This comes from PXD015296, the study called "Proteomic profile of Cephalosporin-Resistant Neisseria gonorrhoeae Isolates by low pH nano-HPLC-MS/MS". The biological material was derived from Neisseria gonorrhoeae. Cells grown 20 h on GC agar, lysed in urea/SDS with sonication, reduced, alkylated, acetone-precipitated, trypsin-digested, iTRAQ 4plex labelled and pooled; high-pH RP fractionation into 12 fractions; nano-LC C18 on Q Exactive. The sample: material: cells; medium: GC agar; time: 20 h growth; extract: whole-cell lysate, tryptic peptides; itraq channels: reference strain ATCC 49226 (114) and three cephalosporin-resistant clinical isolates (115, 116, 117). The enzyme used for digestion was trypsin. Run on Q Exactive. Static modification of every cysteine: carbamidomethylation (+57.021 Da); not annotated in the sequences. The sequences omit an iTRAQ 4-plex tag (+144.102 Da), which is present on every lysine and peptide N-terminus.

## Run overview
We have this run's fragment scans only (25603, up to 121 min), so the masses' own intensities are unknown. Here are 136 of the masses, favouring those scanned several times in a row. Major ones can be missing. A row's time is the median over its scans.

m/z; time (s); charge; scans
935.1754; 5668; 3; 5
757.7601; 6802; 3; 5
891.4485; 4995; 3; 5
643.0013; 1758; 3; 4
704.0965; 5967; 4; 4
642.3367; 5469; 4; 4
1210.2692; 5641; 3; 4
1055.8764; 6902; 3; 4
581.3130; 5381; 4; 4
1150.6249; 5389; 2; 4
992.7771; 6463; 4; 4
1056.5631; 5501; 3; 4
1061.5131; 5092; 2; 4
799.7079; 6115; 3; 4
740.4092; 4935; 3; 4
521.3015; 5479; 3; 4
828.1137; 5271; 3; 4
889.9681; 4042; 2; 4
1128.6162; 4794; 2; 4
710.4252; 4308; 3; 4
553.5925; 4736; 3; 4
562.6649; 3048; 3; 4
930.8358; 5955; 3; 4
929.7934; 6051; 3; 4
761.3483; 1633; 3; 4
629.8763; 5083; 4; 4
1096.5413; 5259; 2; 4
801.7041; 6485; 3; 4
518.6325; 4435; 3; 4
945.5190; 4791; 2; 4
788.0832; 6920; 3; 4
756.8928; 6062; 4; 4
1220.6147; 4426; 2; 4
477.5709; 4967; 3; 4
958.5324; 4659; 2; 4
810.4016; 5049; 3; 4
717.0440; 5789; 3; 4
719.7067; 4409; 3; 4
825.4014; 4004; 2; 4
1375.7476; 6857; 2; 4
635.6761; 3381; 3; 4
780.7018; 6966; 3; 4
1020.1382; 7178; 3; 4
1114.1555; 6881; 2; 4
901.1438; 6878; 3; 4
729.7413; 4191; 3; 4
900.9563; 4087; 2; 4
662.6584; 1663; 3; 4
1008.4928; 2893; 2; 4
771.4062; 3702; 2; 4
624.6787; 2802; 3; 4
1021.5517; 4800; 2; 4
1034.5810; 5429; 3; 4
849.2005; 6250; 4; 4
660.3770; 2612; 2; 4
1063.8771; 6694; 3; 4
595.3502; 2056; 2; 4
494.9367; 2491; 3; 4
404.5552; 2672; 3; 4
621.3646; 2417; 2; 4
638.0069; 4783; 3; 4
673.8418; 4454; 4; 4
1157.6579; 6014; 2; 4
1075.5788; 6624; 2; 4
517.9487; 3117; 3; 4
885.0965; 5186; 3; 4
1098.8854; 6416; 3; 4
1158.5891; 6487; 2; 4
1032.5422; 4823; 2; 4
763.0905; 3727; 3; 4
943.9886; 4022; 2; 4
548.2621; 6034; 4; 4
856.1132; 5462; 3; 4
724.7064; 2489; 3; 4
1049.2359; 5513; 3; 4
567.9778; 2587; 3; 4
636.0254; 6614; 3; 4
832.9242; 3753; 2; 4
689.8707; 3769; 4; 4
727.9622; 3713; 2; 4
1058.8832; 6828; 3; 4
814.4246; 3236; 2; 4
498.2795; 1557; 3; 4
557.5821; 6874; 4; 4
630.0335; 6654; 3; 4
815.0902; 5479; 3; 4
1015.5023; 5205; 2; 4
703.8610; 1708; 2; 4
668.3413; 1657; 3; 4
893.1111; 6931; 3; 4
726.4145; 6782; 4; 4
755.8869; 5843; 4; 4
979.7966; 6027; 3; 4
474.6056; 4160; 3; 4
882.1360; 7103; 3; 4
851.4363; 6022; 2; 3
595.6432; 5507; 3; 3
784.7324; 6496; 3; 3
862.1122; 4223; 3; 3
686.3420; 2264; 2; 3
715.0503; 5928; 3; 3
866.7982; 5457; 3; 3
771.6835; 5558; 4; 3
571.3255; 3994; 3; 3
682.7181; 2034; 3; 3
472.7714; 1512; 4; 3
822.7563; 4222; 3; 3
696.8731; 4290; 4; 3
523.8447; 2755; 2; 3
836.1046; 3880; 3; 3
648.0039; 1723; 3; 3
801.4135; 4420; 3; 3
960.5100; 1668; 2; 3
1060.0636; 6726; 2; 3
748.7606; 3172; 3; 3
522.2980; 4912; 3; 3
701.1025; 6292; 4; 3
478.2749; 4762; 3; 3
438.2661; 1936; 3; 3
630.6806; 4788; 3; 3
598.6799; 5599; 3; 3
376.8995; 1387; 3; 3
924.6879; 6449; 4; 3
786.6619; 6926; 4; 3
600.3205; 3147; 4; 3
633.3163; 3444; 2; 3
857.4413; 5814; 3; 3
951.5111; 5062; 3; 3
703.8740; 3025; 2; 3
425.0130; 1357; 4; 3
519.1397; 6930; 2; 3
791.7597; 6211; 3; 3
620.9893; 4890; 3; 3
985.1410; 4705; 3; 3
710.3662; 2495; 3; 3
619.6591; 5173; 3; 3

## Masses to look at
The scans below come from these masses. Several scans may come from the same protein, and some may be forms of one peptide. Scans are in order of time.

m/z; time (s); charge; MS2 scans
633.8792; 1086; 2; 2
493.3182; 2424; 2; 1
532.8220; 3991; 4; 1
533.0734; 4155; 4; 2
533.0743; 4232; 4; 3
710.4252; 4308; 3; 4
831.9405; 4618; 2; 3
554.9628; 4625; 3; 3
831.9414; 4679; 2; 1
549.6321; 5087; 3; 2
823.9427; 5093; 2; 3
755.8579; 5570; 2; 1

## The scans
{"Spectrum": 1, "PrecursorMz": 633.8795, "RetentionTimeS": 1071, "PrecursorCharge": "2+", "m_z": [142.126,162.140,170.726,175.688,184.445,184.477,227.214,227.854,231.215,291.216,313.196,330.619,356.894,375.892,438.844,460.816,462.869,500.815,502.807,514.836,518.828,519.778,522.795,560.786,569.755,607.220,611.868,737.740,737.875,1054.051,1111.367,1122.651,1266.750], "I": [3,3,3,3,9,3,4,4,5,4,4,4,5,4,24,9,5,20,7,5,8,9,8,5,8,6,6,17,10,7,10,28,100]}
Best hit: unidentified

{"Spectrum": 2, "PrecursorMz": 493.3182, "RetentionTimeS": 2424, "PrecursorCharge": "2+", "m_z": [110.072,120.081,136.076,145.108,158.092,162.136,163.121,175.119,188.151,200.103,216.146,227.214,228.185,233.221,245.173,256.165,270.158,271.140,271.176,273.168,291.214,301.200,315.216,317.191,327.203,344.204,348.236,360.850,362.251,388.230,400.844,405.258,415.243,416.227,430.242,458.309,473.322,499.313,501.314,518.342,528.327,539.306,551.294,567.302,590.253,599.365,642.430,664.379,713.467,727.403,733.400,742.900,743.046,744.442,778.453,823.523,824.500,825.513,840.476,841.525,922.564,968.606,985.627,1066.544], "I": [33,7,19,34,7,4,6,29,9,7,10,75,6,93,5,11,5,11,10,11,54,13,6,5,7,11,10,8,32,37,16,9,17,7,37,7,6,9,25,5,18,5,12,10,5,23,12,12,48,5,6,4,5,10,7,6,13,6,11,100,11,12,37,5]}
Best hit: QAAIAVLR (99%)
From: Regulatory protein RecX (recX, Q5F7W3)
Peak labels: 145.108 is tag ion | 158.092 is y1-NH3 | 175.119 is y1 | 245.173 is a1 | 271.176 is y2-NH3 | 273.168 is b1 | 344.204 is b2 | 415.243 is b3 | 458.309 is y4 | 528.327 is b4 | 599.365 is b5 | 642.430 is y6 | 713.467 is y7 | 985.627 is prec
Further peaks fit a co-eluting peptide: AVDHIYKDPELNK, 4+, precursor 494.28. Ions: 291.214 is y1 | 315.216 is b2 | 405.258 is y2 | 430.242 is b3 | 518.342 is y3 | 567.302 is b4 | 744.442 is y5

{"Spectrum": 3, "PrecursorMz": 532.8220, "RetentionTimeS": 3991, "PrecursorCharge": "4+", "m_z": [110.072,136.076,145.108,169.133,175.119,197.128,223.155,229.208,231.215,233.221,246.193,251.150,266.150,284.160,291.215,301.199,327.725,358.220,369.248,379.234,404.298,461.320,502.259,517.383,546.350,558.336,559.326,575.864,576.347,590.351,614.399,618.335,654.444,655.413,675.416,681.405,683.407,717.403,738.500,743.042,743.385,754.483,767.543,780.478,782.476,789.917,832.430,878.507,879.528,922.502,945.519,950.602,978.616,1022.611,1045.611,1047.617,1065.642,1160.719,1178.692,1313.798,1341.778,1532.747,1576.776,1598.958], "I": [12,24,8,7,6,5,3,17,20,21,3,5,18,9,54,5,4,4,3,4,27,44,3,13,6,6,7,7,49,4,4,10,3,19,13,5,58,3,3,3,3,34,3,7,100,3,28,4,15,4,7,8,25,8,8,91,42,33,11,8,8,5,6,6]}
Best hit: KEHVPVSIYLVNGIK (90%)
From: RNA-binding protein Hfq (hfq, Q5F9R5)
Peak labels: 110.072 is immonium H | 136.076 is immonium Y | 145.108 is tag ion | 169.133 is int. VP-CO | 197.128 is int. VP | 266.150 is int. PVS-H2O | 284.160 is int. PVS | 291.215 is y1 | 404.298 is y2 | 461.320 is y3 | 546.350 is b2 | 558.336 is y4-NH3 | 655.413 is a3 | 683.407 is b3 | 754.483 is a4 | 782.476 is b4 | 879.528 is b5 | 1047.617 is b7-H2O | 1341.778 is b9

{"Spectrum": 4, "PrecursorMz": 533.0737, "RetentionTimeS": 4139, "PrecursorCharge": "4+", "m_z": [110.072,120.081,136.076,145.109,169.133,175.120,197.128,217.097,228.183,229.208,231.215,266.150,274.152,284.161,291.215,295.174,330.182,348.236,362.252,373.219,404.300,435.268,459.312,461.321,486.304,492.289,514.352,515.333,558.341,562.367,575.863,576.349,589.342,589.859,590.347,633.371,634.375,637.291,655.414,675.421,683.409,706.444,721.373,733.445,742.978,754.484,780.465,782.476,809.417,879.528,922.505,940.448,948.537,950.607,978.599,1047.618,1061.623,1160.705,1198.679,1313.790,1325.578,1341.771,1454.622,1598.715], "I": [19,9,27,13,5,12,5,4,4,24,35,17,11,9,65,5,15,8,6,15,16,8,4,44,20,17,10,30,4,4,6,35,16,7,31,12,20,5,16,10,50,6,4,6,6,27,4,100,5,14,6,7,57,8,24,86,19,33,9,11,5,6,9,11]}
Relative to scan 3, this peptide measures about 1.01 Da heavier. The peaks in common include that scan's b3, b4, b5, b9, y1, y2 and y3.
Best hit: KEHVPVSIYLVN[Deamidated]GIK (90%)
From: RNA-binding protein Hfq (hfq, Q5F9R5)
Peak labels: 110.072 is immonium H | 136.076 is immonium Y | 145.109 is tag ion | 169.133 is int. VP-CO | 197.128 is int. VP | 266.150 is int. PVS-H2O | 284.161 is int. PVS | 291.215 is y1 | 404.300 is y2 | 461.321 is y3 | 558.341 is y4-H2O | 576.349 is y4 | 589.859 is b8^2 | 655.414 is a3 | 675.421 is y5 | 683.409 is b3 | 754.484 is a4 | 782.476 is b4 | 879.528 is b5 | 950.607 is a6 | 978.599 is b6 | 1047.618 is b7-H2O | 1160.705 is b8-H2O | 1313.790 is a9 | 1341.771 is b9

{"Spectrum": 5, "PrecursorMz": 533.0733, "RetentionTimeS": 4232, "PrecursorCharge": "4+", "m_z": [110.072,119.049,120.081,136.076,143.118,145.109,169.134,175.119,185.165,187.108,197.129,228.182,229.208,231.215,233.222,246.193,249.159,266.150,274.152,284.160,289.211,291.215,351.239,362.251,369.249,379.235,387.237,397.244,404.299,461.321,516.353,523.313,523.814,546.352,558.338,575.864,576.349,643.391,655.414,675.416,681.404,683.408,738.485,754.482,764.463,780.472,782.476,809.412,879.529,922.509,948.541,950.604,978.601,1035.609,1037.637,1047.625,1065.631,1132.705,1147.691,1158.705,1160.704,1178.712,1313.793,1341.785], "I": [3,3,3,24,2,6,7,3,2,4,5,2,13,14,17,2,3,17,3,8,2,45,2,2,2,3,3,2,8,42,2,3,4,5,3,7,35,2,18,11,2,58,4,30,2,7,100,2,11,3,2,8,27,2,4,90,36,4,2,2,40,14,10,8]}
The same precursor as scan 4, but 2 min later. Recurring here: that scan's b5, b6, b9, y1, y2, y3, y4 and y5.
Best hit: KEHVPVSIYLVN[Deamidated]GIK (95%)
From: RNA-binding protein Hfq (hfq, Q5F9R5)
Peak labels: 110.072 is immonium H | 136.076 is immonium Y | 145.109 is tag ion | 169.134 is int. VP-CO | 187.108 is int. VS | 197.129 is int. VP | 266.150 is int. PVS-H2O | 284.160 is int. PVS | 291.215 is y1 | 397.244 is int. PVSI | 404.299 is y2 | 461.321 is y3 | 546.352 is b2 | 558.338 is y4-H2O | 576.349 is y4 | 655.414 is a3 | 675.416 is y5 | 683.408 is b3 | 754.482 is a4 | 764.463 is b4-H2O | 782.476 is b4 | 879.529 is b5 | 950.604 is a6 | 978.601 is b6 | 1037.637 is a7 | 1047.625 is b7-H2O | 1065.631 is b7 | 1160.704 is b8-H2O | 1178.712 is b8 | 1341.785 is b9

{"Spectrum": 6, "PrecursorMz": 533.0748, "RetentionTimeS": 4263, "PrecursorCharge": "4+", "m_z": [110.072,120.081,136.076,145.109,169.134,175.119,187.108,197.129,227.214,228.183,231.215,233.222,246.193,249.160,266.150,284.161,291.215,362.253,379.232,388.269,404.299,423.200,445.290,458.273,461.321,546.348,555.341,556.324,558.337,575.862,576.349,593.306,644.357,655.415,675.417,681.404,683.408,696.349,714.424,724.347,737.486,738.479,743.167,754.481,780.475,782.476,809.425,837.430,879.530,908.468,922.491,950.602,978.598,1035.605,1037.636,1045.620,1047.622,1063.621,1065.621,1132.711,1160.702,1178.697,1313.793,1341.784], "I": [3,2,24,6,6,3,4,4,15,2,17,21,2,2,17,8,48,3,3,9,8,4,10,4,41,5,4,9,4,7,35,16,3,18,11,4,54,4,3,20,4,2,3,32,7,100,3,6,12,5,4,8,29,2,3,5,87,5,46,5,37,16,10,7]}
The same precursor as scan 4, but 2 min later. Recurring here: that scan's b5, b6, b9, y1, y2, y3, y4 and y5.
Best hit: KEHVPVSIYLVN[Deamidated]GIK (99%)
From: RNA-binding protein Hfq (hfq, Q5F9R5)
Peak labels: 110.072 is immonium H | 136.076 is immonium Y | 145.109 is tag ion | 169.134 is int. VP-CO | 187.108 is int. VS | 197.129 is int. VP | 266.150 is int. PVS-H2O | 284.161 is int. PVS | 291.215 is y1 | 404.299 is y2 | 461.321 is y3 | 546.348 is b2 | 558.337 is y4-H2O | 576.349 is y4 | 655.415 is a3 | 675.417 is y5 | 683.408 is b3 | 754.481 is a4 | 782.476 is b4 | 879.530 is b5 | 950.602 is a6 | 978.598 is b6 | 1037.636 is a7 | 1047.622 is b7-H2O | 1065.621 is b7 | 1160.702 is b8-H2O | 1341.784 is b9

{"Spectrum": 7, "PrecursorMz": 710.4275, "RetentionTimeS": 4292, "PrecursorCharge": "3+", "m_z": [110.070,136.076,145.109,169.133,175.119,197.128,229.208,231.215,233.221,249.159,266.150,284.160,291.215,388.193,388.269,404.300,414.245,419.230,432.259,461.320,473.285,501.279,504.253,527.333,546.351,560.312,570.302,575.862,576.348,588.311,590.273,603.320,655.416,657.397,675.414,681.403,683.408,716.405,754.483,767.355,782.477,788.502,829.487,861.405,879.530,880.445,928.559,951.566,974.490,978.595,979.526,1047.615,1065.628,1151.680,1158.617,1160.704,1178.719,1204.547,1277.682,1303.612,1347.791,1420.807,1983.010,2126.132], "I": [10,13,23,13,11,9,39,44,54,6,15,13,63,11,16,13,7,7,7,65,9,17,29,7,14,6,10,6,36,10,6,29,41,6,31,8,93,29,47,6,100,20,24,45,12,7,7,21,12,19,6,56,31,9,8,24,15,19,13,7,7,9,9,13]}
The same neutral mass as scan 5, in a different charge state. The peaks in common include that scan's b6, b7, b8, y1, y2, y3, y4 and y5.
Best hit: KEHVPVSIYLVN[Deamidated]GIK (98%)
From: RNA-binding protein Hfq (hfq, Q5F9R5)
Peak labels: 110.070 is immonium H | 136.076 is immonium Y | 145.109 is tag ion | 169.133 is int. VP-CO | 197.128 is int. VP | 266.150 is int. PVS-H2O | 284.160 is int. PVS | 291.215 is y1 | 404.300 is y2 | 461.320 is y3 | 546.351 is b2 | 560.312 is int. PVSIY | 576.348 is y4 | 655.416 is a3 | 675.414 is y5 | 683.408 is b3 | 754.483 is a4 | 782.477 is b4 | 788.502 is y6 | 879.530 is b5 | 951.566 is y7 | 978.595 is b6 | 1047.615 is b7-H2O | 1065.628 is b7 | 1151.680 is y9 | 1160.704 is b8-H2O | 1178.719 is b8 | 1347.791 is y11

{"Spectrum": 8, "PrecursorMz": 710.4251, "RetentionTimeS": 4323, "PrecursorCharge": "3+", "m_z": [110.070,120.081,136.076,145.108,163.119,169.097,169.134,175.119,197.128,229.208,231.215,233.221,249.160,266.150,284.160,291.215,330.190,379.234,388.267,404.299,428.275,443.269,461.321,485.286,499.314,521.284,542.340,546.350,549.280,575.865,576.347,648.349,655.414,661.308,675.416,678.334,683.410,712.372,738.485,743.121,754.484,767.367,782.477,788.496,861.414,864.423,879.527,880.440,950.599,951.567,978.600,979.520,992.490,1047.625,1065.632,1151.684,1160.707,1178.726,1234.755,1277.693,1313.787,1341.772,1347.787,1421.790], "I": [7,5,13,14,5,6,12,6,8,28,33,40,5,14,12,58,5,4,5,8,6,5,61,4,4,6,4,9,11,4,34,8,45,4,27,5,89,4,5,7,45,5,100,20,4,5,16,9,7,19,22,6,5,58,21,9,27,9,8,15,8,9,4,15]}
The same precursor as scan 7. Shared peaks include that scan's y2, y3, y4, y5, y6, y7, y9 and y11.
Best hit: KEHVPVSIYLVN[Deamidated]GIK (99%)
From: RNA-binding protein Hfq (hfq, Q5F9R5)
Peak labels: 110.070 is immonium H | 136.076 is immonium Y | 145.108 is tag ion | 169.134 is int. VP-CO | 197.128 is int. VP | 266.150 is int. PVS-H2O | 284.160 is int. PVS | 291.215 is y1 | 404.299 is y2 | 461.321 is y3 | 546.350 is b2 | 576.347 is y4 | 655.414 is a3 | 675.416 is y5 | 683.410 is b3 | 754.484 is a4 | 782.477 is b4 | 788.496 is y6 | 879.527 is b5 | 950.599 is a6 | 951.567 is y7 | 978.600 is b6 | 1047.625 is b7-H2O | 1065.632 is b7 | 1151.684 is y9 | 1160.707 is b8-H2O | 1178.726 is b8 | 1313.787 is a9 | 1341.772 is b9 | 1347.787 is y11

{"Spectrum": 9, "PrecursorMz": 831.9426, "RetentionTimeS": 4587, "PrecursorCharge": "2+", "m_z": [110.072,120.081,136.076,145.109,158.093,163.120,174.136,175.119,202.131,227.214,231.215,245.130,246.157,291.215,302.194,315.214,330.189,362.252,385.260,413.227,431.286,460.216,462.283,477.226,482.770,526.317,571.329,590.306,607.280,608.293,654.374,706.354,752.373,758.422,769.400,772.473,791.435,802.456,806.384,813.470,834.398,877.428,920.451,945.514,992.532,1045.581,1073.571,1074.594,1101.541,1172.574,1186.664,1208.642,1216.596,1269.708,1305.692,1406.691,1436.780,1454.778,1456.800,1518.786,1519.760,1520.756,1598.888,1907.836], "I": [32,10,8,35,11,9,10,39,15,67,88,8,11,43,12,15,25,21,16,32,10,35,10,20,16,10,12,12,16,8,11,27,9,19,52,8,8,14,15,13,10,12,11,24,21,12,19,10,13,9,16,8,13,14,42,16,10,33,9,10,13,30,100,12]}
Best hit: GQM[Oxidation]LQDPFLNALR (99%)
From: RNA-binding protein Hfq (hfq, Q5F9R5)
Peak labels: 120.081 is immonium F | 145.109 is tag ion | 158.093 is y1-NH3 | 174.136 is a1 | 175.119 is y1 | 202.131 is b1 | 302.194 is a2 | 330.189 is b2 | 413.227 is b3-CH4SO | 477.226 is b3 | 590.306 is b4 | 654.374 is b5-CH4SO | 769.400 is b6-CH4SO | 813.470 is y7-NH3 | 945.514 is y8 | 1073.571 is y9 | 1172.574 is b9-H2O | 1186.664 is y10

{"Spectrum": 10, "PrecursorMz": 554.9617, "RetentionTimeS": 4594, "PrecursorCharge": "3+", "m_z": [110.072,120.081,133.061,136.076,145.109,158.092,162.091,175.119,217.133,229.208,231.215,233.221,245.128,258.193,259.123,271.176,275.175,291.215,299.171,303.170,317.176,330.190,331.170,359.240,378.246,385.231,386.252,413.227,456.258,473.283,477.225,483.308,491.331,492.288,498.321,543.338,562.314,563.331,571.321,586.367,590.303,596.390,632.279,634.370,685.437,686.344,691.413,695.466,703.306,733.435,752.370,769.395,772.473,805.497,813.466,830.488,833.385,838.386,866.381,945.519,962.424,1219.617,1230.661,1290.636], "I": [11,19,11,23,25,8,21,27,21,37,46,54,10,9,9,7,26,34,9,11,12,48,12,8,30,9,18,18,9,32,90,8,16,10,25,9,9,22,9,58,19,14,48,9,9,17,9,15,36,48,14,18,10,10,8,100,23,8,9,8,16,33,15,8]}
Same neutral mass as scan 9, at another charge and at about the same time. Shared peaks include scan 9's b2, b3, b4, y1 and y8.
Best hit: GQM[Oxidation]LQDPFLNALR (99%)
From: RNA-binding protein Hfq (hfq, Q5F9R5)
Peak labels: 120.081 is immonium F | 145.109 is tag ion | 158.092 is y1-NH3 | 175.119 is y1 | 271.176 is y2-NH3 | 299.171 is int. LNA | 330.190 is b2 | 359.240 is y3 | 413.227 is b3-CH4SO | 456.258 is y4-NH3 | 473.283 is y4 | 477.225 is b3 | 562.314 is a4 | 586.367 is y5 | 590.303 is b4 | 733.435 is y6 | 769.395 is b6-CH4SO | 813.466 is y7-NH3 | 830.488 is y7 | 945.519 is y8

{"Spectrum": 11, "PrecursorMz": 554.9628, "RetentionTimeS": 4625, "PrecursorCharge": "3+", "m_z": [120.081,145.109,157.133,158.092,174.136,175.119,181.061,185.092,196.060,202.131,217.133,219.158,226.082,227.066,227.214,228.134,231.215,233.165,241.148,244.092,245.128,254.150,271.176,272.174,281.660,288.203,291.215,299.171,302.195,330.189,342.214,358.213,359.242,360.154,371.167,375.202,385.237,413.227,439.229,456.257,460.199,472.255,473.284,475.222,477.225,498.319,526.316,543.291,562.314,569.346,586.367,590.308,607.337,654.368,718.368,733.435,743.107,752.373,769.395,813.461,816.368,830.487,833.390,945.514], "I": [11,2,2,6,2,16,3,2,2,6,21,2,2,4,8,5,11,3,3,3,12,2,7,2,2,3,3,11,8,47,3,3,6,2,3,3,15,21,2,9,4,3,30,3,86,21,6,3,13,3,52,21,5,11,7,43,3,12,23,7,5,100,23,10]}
The same precursor as scan 10. The peaks in common include that scan's b4, y1, y3, y4, y5, y6, y7 and y8.
Best hit: GQM[Oxidation]LQDPFLNALR (99%)
From: RNA-binding protein Hfq (hfq, Q5F9R5)
Peak labels: 120.081 is immonium F | 145.109 is tag ion | 158.092 is y1-NH3 | 174.136 is a1 | 175.119 is y1 | 202.131 is b1 | 217.133 is int. PF-CO | 228.134 is int. LN | 244.092 is int. QD | 245.128 is int. PF | 271.176 is y2-NH3 | 288.203 is y2 | 299.171 is int. LNA | 302.195 is a2 | 330.189 is b2 | 342.214 is y3-NH3 | 358.213 is int. PFL | 359.242 is y3 | 360.154 is int. DPF | 375.202 is int. FLN | 413.227 is b3-CH4SO | 456.257 is y4-NH3 | 460.199 is b3-NH3 | 472.255 is int. PFLN | 473.284 is y4 | 477.225 is b3 | 543.291 is int. PFLNA | 562.314 is a4 | 569.346 is y5-NH3 | 586.367 is y5 | 590.308 is b4 | 654.368 is b5-CH4SO | 718.368 is b5 | 733.435 is y6 | 769.395 is b6-CH4SO | 813.461 is y7-NH3 | 816.368 is b6-NH3 | 830.487 is y7 | 833.390 is b6 | 945.514 is y8

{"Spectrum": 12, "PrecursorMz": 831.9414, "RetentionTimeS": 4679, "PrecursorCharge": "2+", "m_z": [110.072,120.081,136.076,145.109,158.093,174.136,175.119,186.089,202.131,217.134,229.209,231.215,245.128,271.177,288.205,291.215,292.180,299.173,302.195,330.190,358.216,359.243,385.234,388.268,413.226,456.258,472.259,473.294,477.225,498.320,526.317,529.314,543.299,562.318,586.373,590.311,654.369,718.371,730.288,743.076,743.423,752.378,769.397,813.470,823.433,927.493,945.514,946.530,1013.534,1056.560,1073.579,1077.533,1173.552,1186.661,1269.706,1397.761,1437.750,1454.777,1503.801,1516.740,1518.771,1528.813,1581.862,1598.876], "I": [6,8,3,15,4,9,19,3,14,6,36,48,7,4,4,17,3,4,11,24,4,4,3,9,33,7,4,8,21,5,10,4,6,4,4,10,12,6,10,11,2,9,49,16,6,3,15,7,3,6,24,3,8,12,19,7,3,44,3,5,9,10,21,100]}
Same neutral mass as scan 11, in a different charge state. Recurring here: scan 11's b3, b4, b5, y1, y2, y3, y5 and y8.
Best hit: GQM[Oxidation]LQDPFLNALR (99%)
From: RNA-binding protein Hfq (hfq, Q5F9R5)
Peak labels: 120.081 is immonium F | 145.109 is tag ion | 158.093 is y1-NH3 | 174.136 is a1 | 175.119 is y1 | 202.131 is b1 | 271.177 is y2-NH3 | 288.205 is y2 | 299.173 is int. LNA | 302.195 is a2 | 330.190 is b2 | 358.216 is int. PFL | 359.243 is y3 | 413.226 is b3-CH4SO | 456.258 is y4-NH3 | 472.259 is int. PFLN | 477.225 is b3 | 562.318 is a4 | 586.373 is y5 | 590.311 is b4 | 654.369 is b5-CH4SO | 718.371 is b5 | 769.397 is b6-CH4SO | 813.470 is y7-NH3 | 823.433 is prec-NH3^2 | 945.514 is y8 | 1056.560 is y9-NH3 | 1073.579 is y9 | 1077.533 is b8 | 1186.661 is y10 | 1269.706 is y11-CH4SO | 1397.761 is y12-CH4SO

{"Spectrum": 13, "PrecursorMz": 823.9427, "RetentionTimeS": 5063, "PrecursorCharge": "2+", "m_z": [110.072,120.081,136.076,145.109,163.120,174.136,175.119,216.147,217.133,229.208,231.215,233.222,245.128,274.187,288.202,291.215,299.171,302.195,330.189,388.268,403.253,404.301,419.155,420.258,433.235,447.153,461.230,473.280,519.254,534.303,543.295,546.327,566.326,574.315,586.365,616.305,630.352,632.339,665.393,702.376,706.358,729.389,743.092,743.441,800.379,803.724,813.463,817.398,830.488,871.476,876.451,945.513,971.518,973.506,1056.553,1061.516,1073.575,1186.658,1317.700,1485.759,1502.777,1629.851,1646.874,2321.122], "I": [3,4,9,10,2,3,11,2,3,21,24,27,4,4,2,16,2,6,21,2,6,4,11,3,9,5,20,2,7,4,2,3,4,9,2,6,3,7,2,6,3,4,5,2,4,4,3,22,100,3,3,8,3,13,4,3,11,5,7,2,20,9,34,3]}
Against scan 10, the neutral mass is about 15.99 Da lighter. The peaks in common include scan 10's b2, y1, y4, y5, y7 and y8. Shifted by that mass: scan 10's b3 to 461.230, b4 to 574.315.
Best hit: GQMLQDPFLNALR (99%)
From: RNA-binding protein Hfq (hfq, Q5F9R5)
Peak labels: 120.081 is immonium F | 145.109 is tag ion | 174.136 is a1 | 175.119 is y1 | 217.133 is int. PF-CO | 245.128 is int. PF | 288.202 is y2 | 299.171 is int. LNA | 302.195 is a2 | 330.189 is b2 | 433.235 is a3 | 461.230 is b3 | 473.280 is y4 | 543.295 is int. PFLNA | 574.315 is b4 | 586.365 is y5 | 702.376 is b5 | 800.379 is b6-NH3 | 813.463 is y7-NH3 | 817.398 is b6 | 830.488 is y7 | 945.513 is y8 | 1056.553 is y9-NH3 | 1061.516 is b8 | 1073.575 is y9 | 1186.658 is y10 | 1317.700 is y11 | 1646.874 is prec

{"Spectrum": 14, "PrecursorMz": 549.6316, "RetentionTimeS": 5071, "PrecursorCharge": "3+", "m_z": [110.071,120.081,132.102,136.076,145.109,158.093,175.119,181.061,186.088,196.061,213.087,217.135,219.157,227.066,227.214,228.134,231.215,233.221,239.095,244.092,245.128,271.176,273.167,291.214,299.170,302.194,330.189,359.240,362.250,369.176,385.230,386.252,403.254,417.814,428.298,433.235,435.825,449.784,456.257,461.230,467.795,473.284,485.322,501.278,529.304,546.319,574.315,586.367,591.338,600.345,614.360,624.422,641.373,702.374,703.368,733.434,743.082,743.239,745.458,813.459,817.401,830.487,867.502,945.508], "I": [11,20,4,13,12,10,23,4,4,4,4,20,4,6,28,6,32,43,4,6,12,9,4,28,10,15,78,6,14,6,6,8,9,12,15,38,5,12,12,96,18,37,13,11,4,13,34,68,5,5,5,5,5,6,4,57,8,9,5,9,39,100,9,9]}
The same neutral mass as scan 13, in a different charge state and at about the same time. The peaks in common include that scan's b4, b5, b6, y1, y4, y5, y7 and y8.
Best hit: GQMLQDPFLNALR (99%)
From: RNA-binding protein Hfq (hfq, Q5F9R5)
Peak labels: 120.081 is immonium F | 145.109 is tag ion | 158.093 is y1-NH3 | 175.119 is y1 | 186.088 is int. NA | 213.087 is int. DP | 217.135 is int. PF-CO | 228.134 is int. LN | 244.092 is int. QD | 245.128 is int. PF | 271.176 is y2-NH3 | 299.170 is int. LNA | 302.194 is a2 | 330.189 is b2 | 359.240 is y3 | 433.235 is a3 | 456.257 is y4-NH3 | 461.230 is b3 | 473.284 is y4 | 546.319 is a4 | 574.315 is b4 | 586.367 is y5 | 702.374 is b5 | 733.434 is y6 | 813.459 is y7-NH3 | 817.401 is b6 | 830.487 is y7 | 945.508 is y8

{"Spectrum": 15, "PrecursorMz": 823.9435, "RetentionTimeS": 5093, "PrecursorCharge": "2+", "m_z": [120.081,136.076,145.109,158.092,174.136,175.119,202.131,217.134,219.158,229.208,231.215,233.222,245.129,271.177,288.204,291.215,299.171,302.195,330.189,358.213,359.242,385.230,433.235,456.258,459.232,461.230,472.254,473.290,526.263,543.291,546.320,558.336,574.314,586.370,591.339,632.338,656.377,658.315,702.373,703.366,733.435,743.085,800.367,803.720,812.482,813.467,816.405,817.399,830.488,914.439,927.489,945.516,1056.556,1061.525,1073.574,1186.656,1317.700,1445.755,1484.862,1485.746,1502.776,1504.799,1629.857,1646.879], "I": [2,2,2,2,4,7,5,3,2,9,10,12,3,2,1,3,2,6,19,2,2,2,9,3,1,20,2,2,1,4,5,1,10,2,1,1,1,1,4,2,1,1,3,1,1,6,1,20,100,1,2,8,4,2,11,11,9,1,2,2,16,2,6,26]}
Same neutral mass as scan 14, in a different charge state and at about the same time. The peaks in common include scan 14's b5, b6, y1, y3, y5, y6, y7 and y8.
Best hit: GQMLQDPFLNALR (99%)
From: RNA-binding protein Hfq (hfq, Q5F9R5)
Peak labels: 120.081 is immonium F | 145.109 is tag ion | 158.092 is y1-NH3 | 174.136 is a1 | 175.119 is y1 | 202.131 is b1 | 217.134 is int. PF-CO | 245.129 is int. PF | 271.177 is y2-NH3 | 288.204 is y2 | 299.171 is int. LNA | 302.195 is a2 | 330.189 is b2 | 358.213 is int. PFL | 359.242 is y3 | 433.235 is a3 | 456.258 is y4-NH3 | 461.230 is b3 | 472.254 is int. PFLN | 543.291 is int. PFLNA | 546.320 is a4 | 574.314 is b4 | 586.370 is y5 | 656.377 is int. PFLNAL | 702.373 is b5 | 733.435 is y6 | 800.367 is b6-NH3 | 813.467 is y7-NH3 | 817.399 is b6 | 830.488 is y7 | 945.516 is y8 | 1056.556 is y9-NH3 | 1061.525 is b8 | 1073.574 is y9 | 1186.656 is y10 | 1317.700 is y11 | 1445.755 is y12 | 1646.879 is prec

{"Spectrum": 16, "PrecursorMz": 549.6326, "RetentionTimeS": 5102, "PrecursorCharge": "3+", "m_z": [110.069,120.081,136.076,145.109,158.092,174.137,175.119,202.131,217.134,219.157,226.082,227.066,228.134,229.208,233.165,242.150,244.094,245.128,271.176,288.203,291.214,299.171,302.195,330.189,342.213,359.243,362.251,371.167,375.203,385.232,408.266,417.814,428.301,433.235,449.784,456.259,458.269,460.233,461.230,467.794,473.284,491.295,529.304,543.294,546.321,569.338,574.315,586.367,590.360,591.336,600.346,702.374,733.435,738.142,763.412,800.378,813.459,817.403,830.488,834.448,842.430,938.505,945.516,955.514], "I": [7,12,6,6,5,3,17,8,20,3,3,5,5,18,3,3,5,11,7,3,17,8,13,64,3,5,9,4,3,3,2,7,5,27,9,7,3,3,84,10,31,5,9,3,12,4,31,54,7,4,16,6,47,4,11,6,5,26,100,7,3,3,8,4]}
The same precursor as scan 14. Shared peaks include that scan's b6, y1, y3, y4, y5, y6, y7 and y8.
Best hit: GQMLQDPFLNALR (99%)
From: RNA-binding protein Hfq (hfq, Q5F9R5)
Peak labels: 120.081 is immonium F | 145.109 is tag ion | 158.092 is y1-NH3 | 174.137 is a1 | 175.119 is y1 | 202.131 is b1 | 217.134 is int. PF-CO | 228.134 is int. LN | 242.150 is int. LQ | 244.094 is int. QD | 245.128 is int. PF | 271.176 is y2-NH3 | 288.203 is y2 | 299.171 is int. LNA | 302.195 is a2 | 330.189 is b2 | 342.213 is y3-NH3 | 359.243 is y3 | 375.203 is int. FLN | 433.235 is a3 | 456.259 is y4-NH3 | 461.230 is b3 | 473.284 is y4 | 543.294 is int. PFLNA | 546.321 is a4 | 569.338 is y5-NH3 | 574.315 is b4 | 586.367 is y5 | 702.374 is b5 | 733.435 is y6 | 800.378 is b6-NH3 | 813.459 is y7-NH3 | 817.403 is b6 | 830.488 is y7 | 945.516 is y8

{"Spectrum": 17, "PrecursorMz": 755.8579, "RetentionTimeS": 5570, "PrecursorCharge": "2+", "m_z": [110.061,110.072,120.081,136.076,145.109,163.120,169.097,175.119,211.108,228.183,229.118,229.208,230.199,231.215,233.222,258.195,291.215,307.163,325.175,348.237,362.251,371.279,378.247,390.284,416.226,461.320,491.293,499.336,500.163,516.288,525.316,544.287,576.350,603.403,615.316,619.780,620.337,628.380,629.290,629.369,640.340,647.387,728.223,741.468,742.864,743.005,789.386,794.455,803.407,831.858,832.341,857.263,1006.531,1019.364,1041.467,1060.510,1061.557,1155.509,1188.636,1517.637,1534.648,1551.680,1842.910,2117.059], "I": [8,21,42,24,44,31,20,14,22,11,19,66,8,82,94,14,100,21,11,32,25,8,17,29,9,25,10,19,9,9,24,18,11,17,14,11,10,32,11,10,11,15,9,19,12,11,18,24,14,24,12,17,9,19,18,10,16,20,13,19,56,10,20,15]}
Best hit: no reliable match

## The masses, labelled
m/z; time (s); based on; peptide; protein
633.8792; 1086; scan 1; not assigned; -
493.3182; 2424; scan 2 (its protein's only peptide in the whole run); QAAIAVLR; recX (rests on one peptide)
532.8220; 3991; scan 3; KEHVPVSIYLVNGIK; hfq
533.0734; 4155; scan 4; KEHVPVSIYLVN[Deamidated]GIK; hfq
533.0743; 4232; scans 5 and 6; KEHVPVSIYLVN[Deamidated]GIK; hfq
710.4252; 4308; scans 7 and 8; KEHVPVSIYLVN[Deamidated]GIK; hfq
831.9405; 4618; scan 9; GQM[Oxidation]LQDPFLNALR; hfq
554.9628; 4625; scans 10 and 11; GQM[Oxidation]LQDPFLNALR; hfq
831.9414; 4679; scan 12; GQM[Oxidation]LQDPFLNALR; hfq
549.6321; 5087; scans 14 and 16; GQMLQDPFLNALR; hfq
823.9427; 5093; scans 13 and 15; GQMLQDPFLNALR; hfq
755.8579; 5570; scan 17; not assigned; -

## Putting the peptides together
- Scans 3, 4, 5, 6, 7, 8, 9, 10, 11, 12, 13, 14, 15 and 16: 2 peptides of RNA-binding protein Hfq (hfq, Q5F9R5). These scans cover residues 5-32 of its 97 residues.